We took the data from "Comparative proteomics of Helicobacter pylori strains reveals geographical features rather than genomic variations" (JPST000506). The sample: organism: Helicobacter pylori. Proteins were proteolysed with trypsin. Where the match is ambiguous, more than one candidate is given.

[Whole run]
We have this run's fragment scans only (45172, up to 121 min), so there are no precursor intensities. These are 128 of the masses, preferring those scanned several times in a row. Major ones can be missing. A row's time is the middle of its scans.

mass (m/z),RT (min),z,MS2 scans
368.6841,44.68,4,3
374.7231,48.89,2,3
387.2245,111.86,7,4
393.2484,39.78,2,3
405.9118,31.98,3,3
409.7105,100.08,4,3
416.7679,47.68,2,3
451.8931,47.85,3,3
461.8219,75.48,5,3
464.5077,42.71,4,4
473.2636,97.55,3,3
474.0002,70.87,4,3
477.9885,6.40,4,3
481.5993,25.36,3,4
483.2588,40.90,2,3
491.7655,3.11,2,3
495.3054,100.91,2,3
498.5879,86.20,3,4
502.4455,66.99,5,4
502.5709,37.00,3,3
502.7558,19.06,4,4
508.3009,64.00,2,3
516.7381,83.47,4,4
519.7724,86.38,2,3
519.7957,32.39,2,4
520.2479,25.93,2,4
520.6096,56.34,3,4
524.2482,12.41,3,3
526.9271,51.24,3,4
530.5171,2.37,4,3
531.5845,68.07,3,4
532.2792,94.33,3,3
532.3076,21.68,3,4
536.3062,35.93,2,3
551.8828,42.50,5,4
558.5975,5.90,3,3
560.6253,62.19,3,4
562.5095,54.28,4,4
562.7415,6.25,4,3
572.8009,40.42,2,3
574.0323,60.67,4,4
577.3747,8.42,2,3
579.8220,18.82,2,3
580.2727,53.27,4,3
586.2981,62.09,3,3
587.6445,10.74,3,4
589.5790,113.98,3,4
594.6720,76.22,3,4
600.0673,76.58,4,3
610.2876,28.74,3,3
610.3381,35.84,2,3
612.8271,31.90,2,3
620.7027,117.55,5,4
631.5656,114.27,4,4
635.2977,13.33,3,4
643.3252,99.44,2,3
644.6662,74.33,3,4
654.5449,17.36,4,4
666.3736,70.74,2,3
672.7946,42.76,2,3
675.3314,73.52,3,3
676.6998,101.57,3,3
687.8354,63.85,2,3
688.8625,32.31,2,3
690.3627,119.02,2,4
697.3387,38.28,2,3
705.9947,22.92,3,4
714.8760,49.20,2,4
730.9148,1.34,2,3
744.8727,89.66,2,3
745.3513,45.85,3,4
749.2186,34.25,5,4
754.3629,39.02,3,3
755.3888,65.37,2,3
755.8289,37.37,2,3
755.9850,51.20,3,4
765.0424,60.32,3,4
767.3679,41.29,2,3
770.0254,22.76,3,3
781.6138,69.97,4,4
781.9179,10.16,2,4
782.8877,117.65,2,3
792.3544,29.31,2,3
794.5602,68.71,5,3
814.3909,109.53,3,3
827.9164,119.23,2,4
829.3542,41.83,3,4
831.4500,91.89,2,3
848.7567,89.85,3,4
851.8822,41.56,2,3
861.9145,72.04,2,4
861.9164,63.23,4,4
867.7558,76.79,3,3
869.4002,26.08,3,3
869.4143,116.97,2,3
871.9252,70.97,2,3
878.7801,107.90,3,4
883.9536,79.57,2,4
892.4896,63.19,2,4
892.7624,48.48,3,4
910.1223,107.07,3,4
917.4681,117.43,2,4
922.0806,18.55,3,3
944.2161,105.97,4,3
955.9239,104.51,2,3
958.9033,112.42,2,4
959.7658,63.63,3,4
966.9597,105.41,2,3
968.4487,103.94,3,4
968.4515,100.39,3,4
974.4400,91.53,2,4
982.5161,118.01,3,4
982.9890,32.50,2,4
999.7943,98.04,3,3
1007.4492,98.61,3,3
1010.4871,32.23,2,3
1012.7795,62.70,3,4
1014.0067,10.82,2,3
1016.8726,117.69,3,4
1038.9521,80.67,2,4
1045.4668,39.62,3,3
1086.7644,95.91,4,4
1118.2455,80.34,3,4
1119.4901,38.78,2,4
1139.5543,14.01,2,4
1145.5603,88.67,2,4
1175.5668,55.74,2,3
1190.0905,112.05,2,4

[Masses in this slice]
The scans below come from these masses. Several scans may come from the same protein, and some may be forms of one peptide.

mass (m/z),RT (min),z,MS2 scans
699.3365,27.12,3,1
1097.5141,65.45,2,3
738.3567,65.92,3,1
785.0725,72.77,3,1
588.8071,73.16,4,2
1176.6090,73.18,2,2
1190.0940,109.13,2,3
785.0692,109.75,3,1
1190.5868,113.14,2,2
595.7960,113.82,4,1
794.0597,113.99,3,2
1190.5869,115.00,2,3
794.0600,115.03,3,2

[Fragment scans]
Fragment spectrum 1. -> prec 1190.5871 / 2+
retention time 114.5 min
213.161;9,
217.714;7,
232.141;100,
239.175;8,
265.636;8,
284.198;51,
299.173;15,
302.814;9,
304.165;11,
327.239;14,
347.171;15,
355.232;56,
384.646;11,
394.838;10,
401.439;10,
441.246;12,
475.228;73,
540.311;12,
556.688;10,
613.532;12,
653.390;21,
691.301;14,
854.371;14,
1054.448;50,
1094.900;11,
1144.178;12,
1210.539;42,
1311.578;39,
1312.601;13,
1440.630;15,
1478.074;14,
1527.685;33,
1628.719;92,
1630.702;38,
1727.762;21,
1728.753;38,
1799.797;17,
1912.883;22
Marked peaks: y2 (232.141); y3 (347.171); y4 (475.228); y6 (691.301); y7 (854.371); y9 (1054.448); y11 (1210.539); y12 (1311.578); y13 (1440.630); y14 (1527.685); y15 (1628.719); y16 (1727.762); y18 (1912.883); b2 (213.161); b3 (284.198); b4 (355.232); b7 (653.390); a4 (327.239); internal AIN (299.173); y16 isotope (1728.753)
Candidate: LVAAINAVTSETGVEAYTDQN[Deamidated]GR (very strong, 99%)

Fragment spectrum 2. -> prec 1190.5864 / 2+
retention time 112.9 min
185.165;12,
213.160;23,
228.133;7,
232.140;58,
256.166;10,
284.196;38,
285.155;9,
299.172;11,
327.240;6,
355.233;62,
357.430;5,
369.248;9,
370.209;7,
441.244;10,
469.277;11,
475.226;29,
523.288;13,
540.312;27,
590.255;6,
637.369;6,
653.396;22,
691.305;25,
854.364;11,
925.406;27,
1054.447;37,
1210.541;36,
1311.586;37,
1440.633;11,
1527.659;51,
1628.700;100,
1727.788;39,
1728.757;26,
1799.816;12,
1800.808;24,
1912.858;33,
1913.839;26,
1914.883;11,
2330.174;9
Same precursor as scan 1, but 2 min earlier. Recurring here: that scan's y9, y11, y12, y13, y14, y15, y16 and y18.
Marked peaks: y2 (232.140); y4 (475.226); y5 (590.255); y6 (691.305); y7 (854.364); y8 (925.406); y9 (1054.447); y11 (1210.541); y12 (1311.586); y13 (1440.633); y14 (1527.659); y15 (1628.700); y16 (1727.788); y18 (1912.858); b2 (213.160); b3 (284.196); b4 (355.233); b7 (653.396); a2 (185.165); a4 (327.240); internal IN (228.133); internal AAI (256.166); internal NAV (285.155); internal AIN (299.172); internal AAIN (370.209)
Candidate: LVAAINAVTSETGVEAYTDQN[Deamidated]GR (very strong, 99%)

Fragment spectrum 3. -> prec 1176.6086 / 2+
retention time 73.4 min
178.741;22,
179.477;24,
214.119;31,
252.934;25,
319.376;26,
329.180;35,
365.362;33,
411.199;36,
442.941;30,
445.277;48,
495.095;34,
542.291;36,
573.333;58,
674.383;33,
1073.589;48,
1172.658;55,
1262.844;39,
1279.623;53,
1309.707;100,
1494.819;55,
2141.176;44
Marked peaks: y4 (445.277); y5 (573.333); y6 (674.383); y10 (1073.589); y11 (1172.658); y12 (1309.707); y14 (1494.819); b2 (214.119); b5 (542.291); b12 (1279.623); b4-H2O (411.199); internal TNI (329.180)
Candidate: VNTNINAMNAHVQSALTQNALK (strong, 90%)

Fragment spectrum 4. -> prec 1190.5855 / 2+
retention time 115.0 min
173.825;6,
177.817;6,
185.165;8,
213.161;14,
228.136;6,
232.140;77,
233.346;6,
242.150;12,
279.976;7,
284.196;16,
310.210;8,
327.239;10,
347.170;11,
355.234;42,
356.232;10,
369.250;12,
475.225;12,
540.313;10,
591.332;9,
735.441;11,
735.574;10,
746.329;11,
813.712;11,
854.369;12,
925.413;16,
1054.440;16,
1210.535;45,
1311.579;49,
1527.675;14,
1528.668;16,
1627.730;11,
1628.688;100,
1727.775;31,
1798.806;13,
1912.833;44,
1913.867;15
The same precursor as scan 2, but 2 min later. The peaks in common include scan 2's y8, y9, y11, y12, y14, y15, y16 and y18.
Marked peaks: y2 (232.140); y3 (347.170); y4 (475.225); y7 (854.369); y8 (925.413); y9 (1054.440); y11 (1210.535); y12 (1311.579); y14 (1527.675); y15 (1628.688); y16 (1727.775); y17 (1798.806); y18 (1912.833); b2 (213.161); b3 (284.196); b4 (355.234); b8-NH3 (735.441); a2 (185.165); a4 (327.239); internal IN (228.136); internal VAA (242.150); y14 isotope (1528.668)
Candidate: LVAAINAVTSETGVEAYTDQN[Deamidated]GR (very strong, 99%)

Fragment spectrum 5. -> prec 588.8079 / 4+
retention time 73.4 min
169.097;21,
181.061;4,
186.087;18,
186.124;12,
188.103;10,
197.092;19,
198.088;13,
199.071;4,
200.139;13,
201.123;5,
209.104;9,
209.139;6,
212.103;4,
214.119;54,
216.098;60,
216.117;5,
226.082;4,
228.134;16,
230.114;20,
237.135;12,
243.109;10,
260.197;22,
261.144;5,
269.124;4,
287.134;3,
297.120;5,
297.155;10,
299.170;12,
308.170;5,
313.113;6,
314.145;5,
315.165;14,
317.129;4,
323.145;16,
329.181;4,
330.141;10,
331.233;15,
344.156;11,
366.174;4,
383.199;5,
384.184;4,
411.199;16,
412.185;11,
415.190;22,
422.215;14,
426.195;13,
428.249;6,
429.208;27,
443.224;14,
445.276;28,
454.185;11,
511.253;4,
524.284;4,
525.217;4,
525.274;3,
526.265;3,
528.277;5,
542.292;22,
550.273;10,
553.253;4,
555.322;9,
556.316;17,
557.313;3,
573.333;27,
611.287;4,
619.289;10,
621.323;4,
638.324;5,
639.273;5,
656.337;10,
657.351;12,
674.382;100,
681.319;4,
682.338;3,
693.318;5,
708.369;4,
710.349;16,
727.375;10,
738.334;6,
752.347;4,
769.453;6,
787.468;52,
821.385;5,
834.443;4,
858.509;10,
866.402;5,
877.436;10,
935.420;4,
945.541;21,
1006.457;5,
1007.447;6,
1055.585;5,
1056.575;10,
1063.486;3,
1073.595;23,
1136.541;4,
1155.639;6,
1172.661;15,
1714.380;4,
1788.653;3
The same neutral mass as scan 3, at another charge and at about the same time. Recurring here: that scan's b2, b5, y4, y5, y6, y10 and y11.
Marked peaks: y2 (260.197); y3 (331.233); y4 (445.276); y5 (573.333); y6 (674.382); y7 (787.468); y8 (858.509); y9 (945.541); y10 (1073.595); y11 (1172.661); b2 (214.119); b3 (315.165); b4 (429.208); b5 (542.292); b6 (656.337); b7 (727.375); y4-NH3 (428.249); y6-NH3 (657.351); y6-NH3^2 (329.181); y7-H2O (769.453); y10-H2O (1055.585); y10-NH3 (1056.575); y11-NH3 (1155.639); b2-NH3 (197.092); b3-H2O (297.155); b4-H2O (411.199); b4-NH3 (412.185); b5-H2O (524.284); b6-H2O (638.324); b7-NH3 (710.349); a2 (186.124); internal NA (186.087); internal NT-CO (188.103); internal NT-H2O (198.088); internal NI-CO (200.139); internal AH (209.104); internal HV-CO (209.139); internal TQ-H2O (212.103); internal NT (216.098); internal NI (228.134); internal TQ (230.114); internal HV (237.135); internal QN (243.109); internal QSA-H2O (269.124); internal QSA (287.134); internal INA (299.170); internal AHV (308.170); internal QNA (314.145); internal NAM (317.129); internal NAH (323.145); internal NTN (330.141); internal TQN (344.156); internal TQNA (415.190); internal NAHV (422.215); internal NTNI (443.224); internal MNAH (454.185)
Candidate: VNTNINAMNAHVQSALTQNALK (very strong, 99%)

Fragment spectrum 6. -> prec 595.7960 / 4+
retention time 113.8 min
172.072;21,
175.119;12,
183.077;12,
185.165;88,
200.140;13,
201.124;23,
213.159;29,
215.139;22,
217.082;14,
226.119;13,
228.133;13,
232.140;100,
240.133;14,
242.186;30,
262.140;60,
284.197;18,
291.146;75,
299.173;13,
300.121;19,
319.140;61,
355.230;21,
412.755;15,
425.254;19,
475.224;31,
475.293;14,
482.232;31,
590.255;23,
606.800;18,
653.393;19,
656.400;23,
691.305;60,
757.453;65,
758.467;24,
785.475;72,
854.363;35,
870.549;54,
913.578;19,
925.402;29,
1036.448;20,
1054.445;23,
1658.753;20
Same neutral mass as scan 4, at another charge. Recurring here: scan 4's b2, b3, b4, y2, y4, y7, y8 and y9.
Marked peaks: y1 (175.119); y2 (232.140); y4 (475.224); y5 (590.255); y6 (691.305); y7 (854.363); y8 (925.402); y9 (1054.445); b2 (213.159); b3 (284.197); b4 (355.230); b7 (653.393); a2 (185.165); internal AIN (299.173)
Candidate: LVAAINAVTSETGVEAYTDQN[Deamidated]GR (very strong, 98%)

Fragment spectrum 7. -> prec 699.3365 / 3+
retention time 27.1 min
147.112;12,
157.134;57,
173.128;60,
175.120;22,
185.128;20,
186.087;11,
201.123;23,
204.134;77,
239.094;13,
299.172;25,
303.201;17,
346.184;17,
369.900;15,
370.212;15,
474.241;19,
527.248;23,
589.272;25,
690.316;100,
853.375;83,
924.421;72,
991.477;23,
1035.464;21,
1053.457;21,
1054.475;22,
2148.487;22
Marked peaks: y1 (175.120); y3 (346.184); y4 (474.241); y5 (589.272); y6 (690.316); y7 (853.375); y8 (924.421); y9 (1053.457); b2 (185.128); b3 (299.172); b4 (370.212); y9-H2O (1035.464); a2 (157.134); internal VT-CO (173.128); internal NA (186.087); internal VT (201.123)
Candidate: AINAVTSETGVEAYTDQNGR (very strong, 99%)

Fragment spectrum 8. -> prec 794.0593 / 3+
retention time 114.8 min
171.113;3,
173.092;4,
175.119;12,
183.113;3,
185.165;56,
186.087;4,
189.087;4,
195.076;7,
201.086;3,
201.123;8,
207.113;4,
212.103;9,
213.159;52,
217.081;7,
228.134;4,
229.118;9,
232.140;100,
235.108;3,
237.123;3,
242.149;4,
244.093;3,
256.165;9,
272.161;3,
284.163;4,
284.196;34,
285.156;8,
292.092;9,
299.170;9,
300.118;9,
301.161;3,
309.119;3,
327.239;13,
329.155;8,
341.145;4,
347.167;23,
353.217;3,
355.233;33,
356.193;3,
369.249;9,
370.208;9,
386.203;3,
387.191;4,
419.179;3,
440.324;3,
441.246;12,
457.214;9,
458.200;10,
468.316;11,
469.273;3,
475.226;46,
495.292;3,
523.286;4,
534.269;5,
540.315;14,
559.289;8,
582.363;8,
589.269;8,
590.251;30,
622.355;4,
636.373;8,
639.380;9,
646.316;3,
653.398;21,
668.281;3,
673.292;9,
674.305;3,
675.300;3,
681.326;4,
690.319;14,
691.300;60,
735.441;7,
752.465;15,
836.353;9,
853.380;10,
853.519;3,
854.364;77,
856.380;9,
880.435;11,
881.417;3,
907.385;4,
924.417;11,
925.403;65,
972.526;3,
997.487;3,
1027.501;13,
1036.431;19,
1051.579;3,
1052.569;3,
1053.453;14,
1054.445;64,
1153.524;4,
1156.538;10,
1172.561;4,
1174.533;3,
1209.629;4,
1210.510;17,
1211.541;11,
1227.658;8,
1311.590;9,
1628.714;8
The same neutral mass as scan 4, at another charge and at about the same time. Shared peaks include scan 4's y2, y3, y4, y7, y8, y9, y12 and y15.
Marked peaks: y1 (175.119); y2 (232.140); y3 (347.167); y4 (475.226); y5 (590.251); y6 (691.300); y7 (854.364); y8 (925.403); y9 (1054.445); y10 (1153.524); y12 (1311.590); y15 (1628.714); b2 (213.159); b3 (284.196); b4 (355.233); b5 (468.316); b6 (582.363); b7 (653.398); b8 (752.465); b9 (853.519); b13 (1227.658); y3-H2O (329.155); y4-H2O (457.214); y4-NH3 (458.200); y6-H2O (673.292); y7-H2O (836.353); y8-H2O (907.385); y9-H2O (1036.431); b7-NH3 (636.373); b8-NH3 (735.441); b11-H2O (1051.579); b11-NH3 (1052.569); a2 (185.165); a4 (327.239); a5 (440.324); internal VA (171.113); internal EA-CO (173.092); internal VT-H2O (183.113); internal NA (186.087); internal TS (189.087); internal EA (201.086); internal VT (201.123); internal AY-CO (207.113); internal SE (217.081); internal IN (228.134); internal VE (229.118); internal AY (235.108); internal VAA (242.149); internal DQ (244.093); internal AAI (256.165); internal AVT (272.161); internal NAV (285.156); internal AIN (299.170); internal AAIN (370.208); internal NAVT (386.203); internal ETGV (387.191); internal TSET (419.179)
Candidate: LVAAINAVTSETGVEAYTDQN[Deamidated]GR (very strong, 99%)

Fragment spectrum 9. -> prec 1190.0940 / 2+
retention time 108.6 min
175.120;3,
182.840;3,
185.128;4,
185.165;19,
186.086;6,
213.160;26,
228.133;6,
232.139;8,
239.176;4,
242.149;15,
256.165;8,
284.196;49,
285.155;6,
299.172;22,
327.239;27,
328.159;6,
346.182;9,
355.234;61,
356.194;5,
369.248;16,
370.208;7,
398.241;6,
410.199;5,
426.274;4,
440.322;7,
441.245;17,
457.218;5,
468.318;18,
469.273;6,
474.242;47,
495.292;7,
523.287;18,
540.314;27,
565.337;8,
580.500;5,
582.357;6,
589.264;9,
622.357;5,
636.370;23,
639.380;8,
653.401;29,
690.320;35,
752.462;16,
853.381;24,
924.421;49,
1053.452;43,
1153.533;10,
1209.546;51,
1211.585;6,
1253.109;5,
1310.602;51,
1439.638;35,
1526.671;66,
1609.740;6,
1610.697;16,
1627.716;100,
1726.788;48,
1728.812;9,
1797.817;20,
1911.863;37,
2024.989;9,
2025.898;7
Relative to scan 6, the neutral mass is about 0.98 Da lighter. Recurring here: scan 6's b2, b3, b4, b7, y1 and y2. Moved by the same mass: scan 6's y4 to 474.242, y5 to 589.264, y6 to 690.320, y7 to 853.381, y8 to 924.421.
Marked peaks: y1 (175.120); y2 (232.139); y3 (346.182); y4 (474.242); y5 (589.264); y6 (690.320); y7 (853.381); y8 (924.421); y9 (1053.452); y11 (1209.546); y12 (1310.602); y13 (1439.638); y14 (1526.671); y15 (1627.716); y16 (1726.788); y17 (1797.817); y18 (1911.863); b2 (213.160); b3 (284.196); b4 (355.234); b5 (468.318); b6 (582.357); b7 (653.401); b8 (752.462); y4-NH3 (457.218); y15-NH3 (1610.697); b6-NH3 (565.337); b7-NH3 (636.370); a2 (185.165); a4 (327.239); a5 (440.322); internal AI (185.128); internal NA (186.086); internal IN (228.133); internal VAA (242.149); internal AAI (256.165); internal NAV (285.155); internal AIN (299.172); internal AAIN (370.208); internal INAV (398.241)
Candidate: LVAAINAVTSETGVEAYTDQNGR (very strong, 99%)

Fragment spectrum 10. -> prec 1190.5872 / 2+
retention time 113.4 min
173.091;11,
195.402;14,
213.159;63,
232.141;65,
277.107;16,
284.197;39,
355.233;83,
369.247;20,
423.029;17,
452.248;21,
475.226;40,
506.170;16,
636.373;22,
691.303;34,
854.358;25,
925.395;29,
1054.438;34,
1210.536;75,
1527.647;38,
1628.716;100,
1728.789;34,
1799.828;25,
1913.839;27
The same precursor as scan 1. Shared peaks include scan 1's b4, y2, y4, y6, y7, y9, y11 and y15.
Marked peaks: y2 (232.141); y4 (475.226); y6 (691.303); y7 (854.358); y8 (925.395); y9 (1054.438); y11 (1210.536); y14 (1527.647); y15 (1628.716); b2 (213.159); b3 (284.197); b4 (355.233); b7-NH3 (636.373)
Candidate: LVAAINAVTSETGVEAYTDQN[Deamidated]GR (very strong, 99%)

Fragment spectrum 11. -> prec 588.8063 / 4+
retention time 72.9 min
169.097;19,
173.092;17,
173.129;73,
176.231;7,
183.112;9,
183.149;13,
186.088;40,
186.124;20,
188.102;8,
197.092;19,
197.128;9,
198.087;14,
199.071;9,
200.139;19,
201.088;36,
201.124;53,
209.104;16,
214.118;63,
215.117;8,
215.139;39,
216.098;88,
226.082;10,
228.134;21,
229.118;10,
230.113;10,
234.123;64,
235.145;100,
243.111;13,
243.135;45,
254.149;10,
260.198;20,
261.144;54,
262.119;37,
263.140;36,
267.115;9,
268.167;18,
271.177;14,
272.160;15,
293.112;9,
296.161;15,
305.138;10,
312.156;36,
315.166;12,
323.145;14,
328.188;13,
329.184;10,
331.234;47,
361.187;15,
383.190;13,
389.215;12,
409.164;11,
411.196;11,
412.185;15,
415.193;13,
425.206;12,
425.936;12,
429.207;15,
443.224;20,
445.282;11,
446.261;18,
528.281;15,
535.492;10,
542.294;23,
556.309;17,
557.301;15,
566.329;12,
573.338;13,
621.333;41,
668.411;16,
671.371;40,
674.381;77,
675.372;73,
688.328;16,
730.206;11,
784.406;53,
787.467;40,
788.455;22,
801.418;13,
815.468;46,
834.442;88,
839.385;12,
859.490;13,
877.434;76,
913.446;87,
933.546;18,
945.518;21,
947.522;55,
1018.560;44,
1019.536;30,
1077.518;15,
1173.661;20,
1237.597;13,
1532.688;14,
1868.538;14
Same precursor as scan 5. Shared peaks include scan 5's b4, b5, y2, y3, y4, y5, y6 and y7.
Marked peaks: y2 (260.198); y3 (331.234); y4 (445.282); y5 (573.338); y6 (674.381); y7 (787.467); y9 (945.518); y19^2 (1019.536); b2 (214.118); b3 (315.166); b4 (429.207); b5 (542.294); y5-NH3 (556.309); y6-NH3^2 (329.184); b2-NH3 (197.092); b4-H2O (411.196); b4-NH3 (412.185); a2 (186.124)
Candidate: VNTNINAMNAHVQSALTQNALK (very strong, 99%)

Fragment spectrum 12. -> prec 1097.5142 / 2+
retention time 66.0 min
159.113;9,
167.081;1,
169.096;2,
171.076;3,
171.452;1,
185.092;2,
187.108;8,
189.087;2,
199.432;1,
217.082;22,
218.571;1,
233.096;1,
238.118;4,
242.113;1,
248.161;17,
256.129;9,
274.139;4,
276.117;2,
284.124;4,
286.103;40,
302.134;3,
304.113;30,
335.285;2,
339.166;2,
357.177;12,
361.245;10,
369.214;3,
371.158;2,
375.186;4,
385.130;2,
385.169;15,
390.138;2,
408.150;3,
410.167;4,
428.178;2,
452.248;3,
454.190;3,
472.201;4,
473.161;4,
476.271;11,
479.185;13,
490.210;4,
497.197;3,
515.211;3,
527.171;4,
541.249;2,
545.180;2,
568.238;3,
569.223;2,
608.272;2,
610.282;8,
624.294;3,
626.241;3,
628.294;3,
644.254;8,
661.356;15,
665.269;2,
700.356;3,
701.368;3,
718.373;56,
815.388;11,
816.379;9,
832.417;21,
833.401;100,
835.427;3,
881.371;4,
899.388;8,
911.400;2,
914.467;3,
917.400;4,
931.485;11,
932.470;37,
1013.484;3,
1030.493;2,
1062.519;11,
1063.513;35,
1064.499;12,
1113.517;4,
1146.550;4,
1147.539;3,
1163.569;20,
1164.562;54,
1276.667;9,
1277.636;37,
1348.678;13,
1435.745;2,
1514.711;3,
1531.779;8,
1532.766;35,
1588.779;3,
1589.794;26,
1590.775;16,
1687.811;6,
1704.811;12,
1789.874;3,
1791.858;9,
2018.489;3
Marked peaks: y2 (248.161); y3 (361.245); y4 (476.271); y6 (661.356); y7 (718.373); y8 (832.417); y9 (931.485); y10 (1062.519); y11 (1163.569); y12 (1276.667); y15 (1531.779); b2 (217.082); b3 (304.113); b5 (490.210); y7-H2O (700.356); y8-NH3 (815.388); y9-NH3 (914.467); y11-NH3 (1146.550); b3-H2O (286.103); b4-H2O (385.169); b5-H2O (472.201); b7-H2O (644.254); b12-H2O (1113.517); a2 (189.087); a3 (276.117); internal PSA-H2O (238.118); internal GPS (242.113); internal PSA (256.129); internal SVS (274.139); internal DSV-H2O (284.124); internal DSV (302.134); internal QDL (357.177); internal PSAL (369.214); y10 isotope (1063.513); y11 isotope (1164.562)
Candidate: TDSVSDGPSALTMVNGGQDLTK selected as M+1 (strong, 90%)

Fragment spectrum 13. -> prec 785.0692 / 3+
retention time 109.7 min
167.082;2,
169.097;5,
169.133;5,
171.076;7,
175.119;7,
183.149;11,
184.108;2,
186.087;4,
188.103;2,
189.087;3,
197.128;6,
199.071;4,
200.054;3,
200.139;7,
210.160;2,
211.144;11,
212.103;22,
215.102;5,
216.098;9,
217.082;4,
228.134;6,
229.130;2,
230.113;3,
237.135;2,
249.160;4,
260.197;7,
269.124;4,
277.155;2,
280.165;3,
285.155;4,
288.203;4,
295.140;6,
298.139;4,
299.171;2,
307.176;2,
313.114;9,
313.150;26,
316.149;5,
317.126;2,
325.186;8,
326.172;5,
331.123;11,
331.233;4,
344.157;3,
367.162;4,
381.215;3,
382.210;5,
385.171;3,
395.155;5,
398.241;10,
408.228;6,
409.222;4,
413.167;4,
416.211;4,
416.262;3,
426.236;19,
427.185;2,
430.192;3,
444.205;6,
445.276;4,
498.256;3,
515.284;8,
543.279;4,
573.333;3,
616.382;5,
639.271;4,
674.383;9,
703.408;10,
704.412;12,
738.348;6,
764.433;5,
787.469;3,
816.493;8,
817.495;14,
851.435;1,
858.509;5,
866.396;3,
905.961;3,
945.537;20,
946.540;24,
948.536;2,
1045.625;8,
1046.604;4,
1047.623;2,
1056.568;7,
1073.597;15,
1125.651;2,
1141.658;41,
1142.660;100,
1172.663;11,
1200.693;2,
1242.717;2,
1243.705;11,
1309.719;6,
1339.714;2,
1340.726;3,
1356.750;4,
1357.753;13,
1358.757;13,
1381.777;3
Against scan 3, the neutral mass is about 0.98 Da heavier. Recurring here: that scan's y4, y5, y6, y10, y11 and y12. Moved by the same mass: that scan's b2 to 215.102, b5 to 543.279.
Marked peaks: y2 (260.197); y3 (331.233); y4 (445.276); y5 (573.333); y6 (674.383); y7 (787.469); y8 (858.509); y9 (945.537); y10 (1073.597); y11 (1172.663); y12 (1309.719); y17^2 (905.961); b2 (215.102); b3 (316.149); b4 (430.192); b5 (543.279); y10-NH3 (1056.568); b3-H2O (298.139); b4-NH3 (413.167); a5 (515.284); y9 isotope (946.540)
Candidate: VN[Deamidated]TNINAMNAHVQSALTQNALK (very strong, 98%)

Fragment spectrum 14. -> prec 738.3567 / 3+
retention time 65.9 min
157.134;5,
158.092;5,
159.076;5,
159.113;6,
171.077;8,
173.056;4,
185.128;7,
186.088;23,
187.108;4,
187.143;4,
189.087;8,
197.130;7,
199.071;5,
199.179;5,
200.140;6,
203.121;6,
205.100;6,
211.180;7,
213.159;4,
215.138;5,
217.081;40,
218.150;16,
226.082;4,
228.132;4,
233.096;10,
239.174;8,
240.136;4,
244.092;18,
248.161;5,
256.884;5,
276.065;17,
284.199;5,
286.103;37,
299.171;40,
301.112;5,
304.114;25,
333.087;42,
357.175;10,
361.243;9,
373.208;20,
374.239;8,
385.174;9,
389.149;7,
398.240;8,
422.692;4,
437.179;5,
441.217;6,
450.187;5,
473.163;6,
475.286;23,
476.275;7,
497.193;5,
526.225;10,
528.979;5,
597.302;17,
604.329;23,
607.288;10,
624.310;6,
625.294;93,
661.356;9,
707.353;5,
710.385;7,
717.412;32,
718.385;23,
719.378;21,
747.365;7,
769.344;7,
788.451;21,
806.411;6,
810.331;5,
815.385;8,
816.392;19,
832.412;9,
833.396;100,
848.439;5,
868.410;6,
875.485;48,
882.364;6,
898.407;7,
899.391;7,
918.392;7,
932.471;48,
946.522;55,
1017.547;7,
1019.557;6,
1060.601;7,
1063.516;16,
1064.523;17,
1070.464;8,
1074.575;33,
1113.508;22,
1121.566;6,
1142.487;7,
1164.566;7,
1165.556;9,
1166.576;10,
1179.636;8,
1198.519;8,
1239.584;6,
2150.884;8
Marked peaks: y2 (248.161); y3 (361.243); y4 (476.275); y5 (604.329); y6 (661.356); y7 (718.385); y8 (833.396); y9 (932.471); b2 (217.081); b3 (304.114); b10 (918.392); y8-H2O (815.385); b2-H2O (199.071); b3-H2O (286.103); a2 (189.087); internal QDL (357.175); internal SALT (373.208); y8-H2O isotope (816.392)
Candidate: TDSTSNGPSALTM[Oxidation]VN[Deamidated]GGQDLTK selected as M+2 (strong, 90%)

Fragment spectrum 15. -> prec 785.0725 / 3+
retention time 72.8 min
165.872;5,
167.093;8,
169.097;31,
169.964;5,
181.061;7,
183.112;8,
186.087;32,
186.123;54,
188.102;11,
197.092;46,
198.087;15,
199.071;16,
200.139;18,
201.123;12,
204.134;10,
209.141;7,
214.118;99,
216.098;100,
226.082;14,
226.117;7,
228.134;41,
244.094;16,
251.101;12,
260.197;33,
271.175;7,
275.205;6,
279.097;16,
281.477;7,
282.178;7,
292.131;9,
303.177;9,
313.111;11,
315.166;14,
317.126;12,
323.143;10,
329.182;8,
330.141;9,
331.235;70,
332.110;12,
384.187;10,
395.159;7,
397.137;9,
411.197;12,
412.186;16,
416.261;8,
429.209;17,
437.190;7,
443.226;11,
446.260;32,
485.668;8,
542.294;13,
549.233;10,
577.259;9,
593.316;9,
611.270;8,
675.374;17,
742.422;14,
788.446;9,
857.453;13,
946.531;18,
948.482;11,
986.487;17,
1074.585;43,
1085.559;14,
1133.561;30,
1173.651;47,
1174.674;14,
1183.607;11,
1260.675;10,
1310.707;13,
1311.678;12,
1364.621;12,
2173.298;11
Compared with scan 3, the neutral mass is about 0.99 Da heavier. Recurring here: scan 3's b2 and b5. Shifted by that mass: scan 3's y4 to 446.260, y6 to 675.374, y10 to 1074.585, y11 to 1173.651, y12 to 1310.707.
Marked peaks: y2 (260.197); y3 (331.235); y4 (446.260); y6 (675.374); y7 (788.446); y9 (946.531); y10 (1074.585); y11 (1173.651); y12 (1310.707); b2 (214.118); b3 (315.166); b4 (429.209); b5 (542.294); y6-H2O^2 (329.182); b2-NH3 (197.092); b4-H2O (411.197); b4-NH3 (412.186); a2 (186.123); internal NA (186.087); internal NT-CO (188.102); internal NT-H2O (198.087); internal NI-CO (200.139); internal NT (216.098); internal NI (228.134); internal QN[Deamidated] (244.094); internal NAM (317.126); internal NTN (330.141); internal NTNI (443.226)
Candidate: VNTNINAMNAHVQSALTQN[Deamidated]ALK (very strong, 98%)

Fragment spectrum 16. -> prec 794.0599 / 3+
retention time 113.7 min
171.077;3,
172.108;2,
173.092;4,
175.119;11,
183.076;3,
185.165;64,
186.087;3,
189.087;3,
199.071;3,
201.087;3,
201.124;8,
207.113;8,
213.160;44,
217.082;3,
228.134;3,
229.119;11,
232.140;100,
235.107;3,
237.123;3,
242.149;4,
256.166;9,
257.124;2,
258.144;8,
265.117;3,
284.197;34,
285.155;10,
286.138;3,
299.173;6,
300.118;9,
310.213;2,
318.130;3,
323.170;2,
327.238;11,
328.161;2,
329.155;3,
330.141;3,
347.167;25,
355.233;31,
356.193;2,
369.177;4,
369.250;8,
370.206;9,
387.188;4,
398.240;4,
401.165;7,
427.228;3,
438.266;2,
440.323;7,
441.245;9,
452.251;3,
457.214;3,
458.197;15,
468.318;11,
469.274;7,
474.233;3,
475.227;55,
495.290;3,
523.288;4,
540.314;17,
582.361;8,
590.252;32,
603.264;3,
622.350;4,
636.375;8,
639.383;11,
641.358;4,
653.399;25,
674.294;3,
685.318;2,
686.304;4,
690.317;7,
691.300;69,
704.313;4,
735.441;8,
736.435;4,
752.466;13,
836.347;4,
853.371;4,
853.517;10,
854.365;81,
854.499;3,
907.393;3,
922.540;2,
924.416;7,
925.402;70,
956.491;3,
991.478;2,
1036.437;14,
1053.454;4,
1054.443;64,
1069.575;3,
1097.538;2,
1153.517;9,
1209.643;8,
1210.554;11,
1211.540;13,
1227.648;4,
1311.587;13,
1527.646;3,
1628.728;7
Same neutral mass as scan 2, at another charge. Recurring here: that scan's y4, y5, y6, y7, y8, y9, y12 and y14.
Marked peaks: y1 (175.119); y2 (232.140); y3 (347.167); y4 (475.227); y5 (590.252); y6 (691.300); y7 (854.365); y8 (925.402); y9 (1054.443); y10 (1153.517); y12 (1311.587); y14 (1527.646); b2 (213.160); b3 (284.197); b4 (355.233); b5 (468.318); b6 (582.361); b7 (653.399); b8 (752.466); b9 (853.517); b13 (1227.648); y3-H2O (329.155); y3-NH3 (330.141); y4-H2O (457.214); y4-NH3 (458.197); y7-H2O (836.347); y8-H2O (907.393); y9-H2O (1036.437); b7-NH3 (636.375); b8-NH3 (735.441); b10-H2O (922.540); b13-H2O (1209.643); a2 (185.165); a4 (327.238); a5 (440.323); internal TS-H2O (171.077); internal EA-CO (173.092); internal EA-H2O (183.076); internal NA (186.087); internal TS (189.087); internal SE-H2O (199.071); internal EA (201.087); internal VT (201.124); internal AY-CO (207.113); internal SE (217.082); internal IN (228.134); internal VE (229.119); internal AY (235.107); internal YT-CO (237.123); internal VAA (242.149); internal AAI (256.166); internal TGV (258.144); internal YT (265.117); internal NAV (285.155); internal GVE (286.138); internal AIN (299.173); internal TSE-H2O (300.118); internal TSE (318.130); internal AAIN (370.206); internal ETGV (387.188); internal INAV (398.240)
Candidate: LVAAINAVTSETGVEAYTDQN[Deamidated]GR (very strong, 99%)

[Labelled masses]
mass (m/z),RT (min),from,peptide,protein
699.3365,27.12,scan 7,AINAVTSETGVEAYTDQNGR,a variant or close relative of flaA
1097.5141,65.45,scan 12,TDSVSDGPSALTMVNGGQDLTK selected as M+1,flaA (or a close relative)
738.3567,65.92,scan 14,TDSTSNGPSALTM[Oxidation]VN[Deamidated]GGQDLTK selected as M+2,a variant or close relative of flaA
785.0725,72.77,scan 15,VNTNINAMNAHVQSALTQN[Deamidated]ALK,flaA
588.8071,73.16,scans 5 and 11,VNTNINAMNAHVQSALTQNALK,flaA
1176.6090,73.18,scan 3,VNTNINAMNAHVQSALTQNALK,flaA
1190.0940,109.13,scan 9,LVAAINAVTSETGVEAYTDQNGR,a variant or close relative of flaA
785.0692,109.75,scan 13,VN[Deamidated]TNINAMNAHVQSALTQNALK,flaA
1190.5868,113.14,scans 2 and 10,LVAAINAVTSETGVEAYTDQN[Deamidated]GR,a variant or close relative of flaA
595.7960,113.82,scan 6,LVAAINAVTSETGVEAYTDQN[Deamidated]GR,a variant or close relative of flaA
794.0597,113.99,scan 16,LVAAINAVTSETGVEAYTDQN[Deamidated]GR,a variant or close relative of flaA
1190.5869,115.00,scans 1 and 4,LVAAINAVTSETGVEAYTDQN[Deamidated]GR,a variant or close relative of flaA
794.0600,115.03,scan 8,LVAAINAVTSETGVEAYTDQN[Deamidated]GR,a variant or close relative of flaA

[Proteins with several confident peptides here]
- Scans 1, 2, 3, 4, 5, 6, 7, 8, 9, 10, 11, 12, 13, 14, 15 and 16: 5 peptides of Flagellin A (flaA, P0A0S1) or of its close relatives.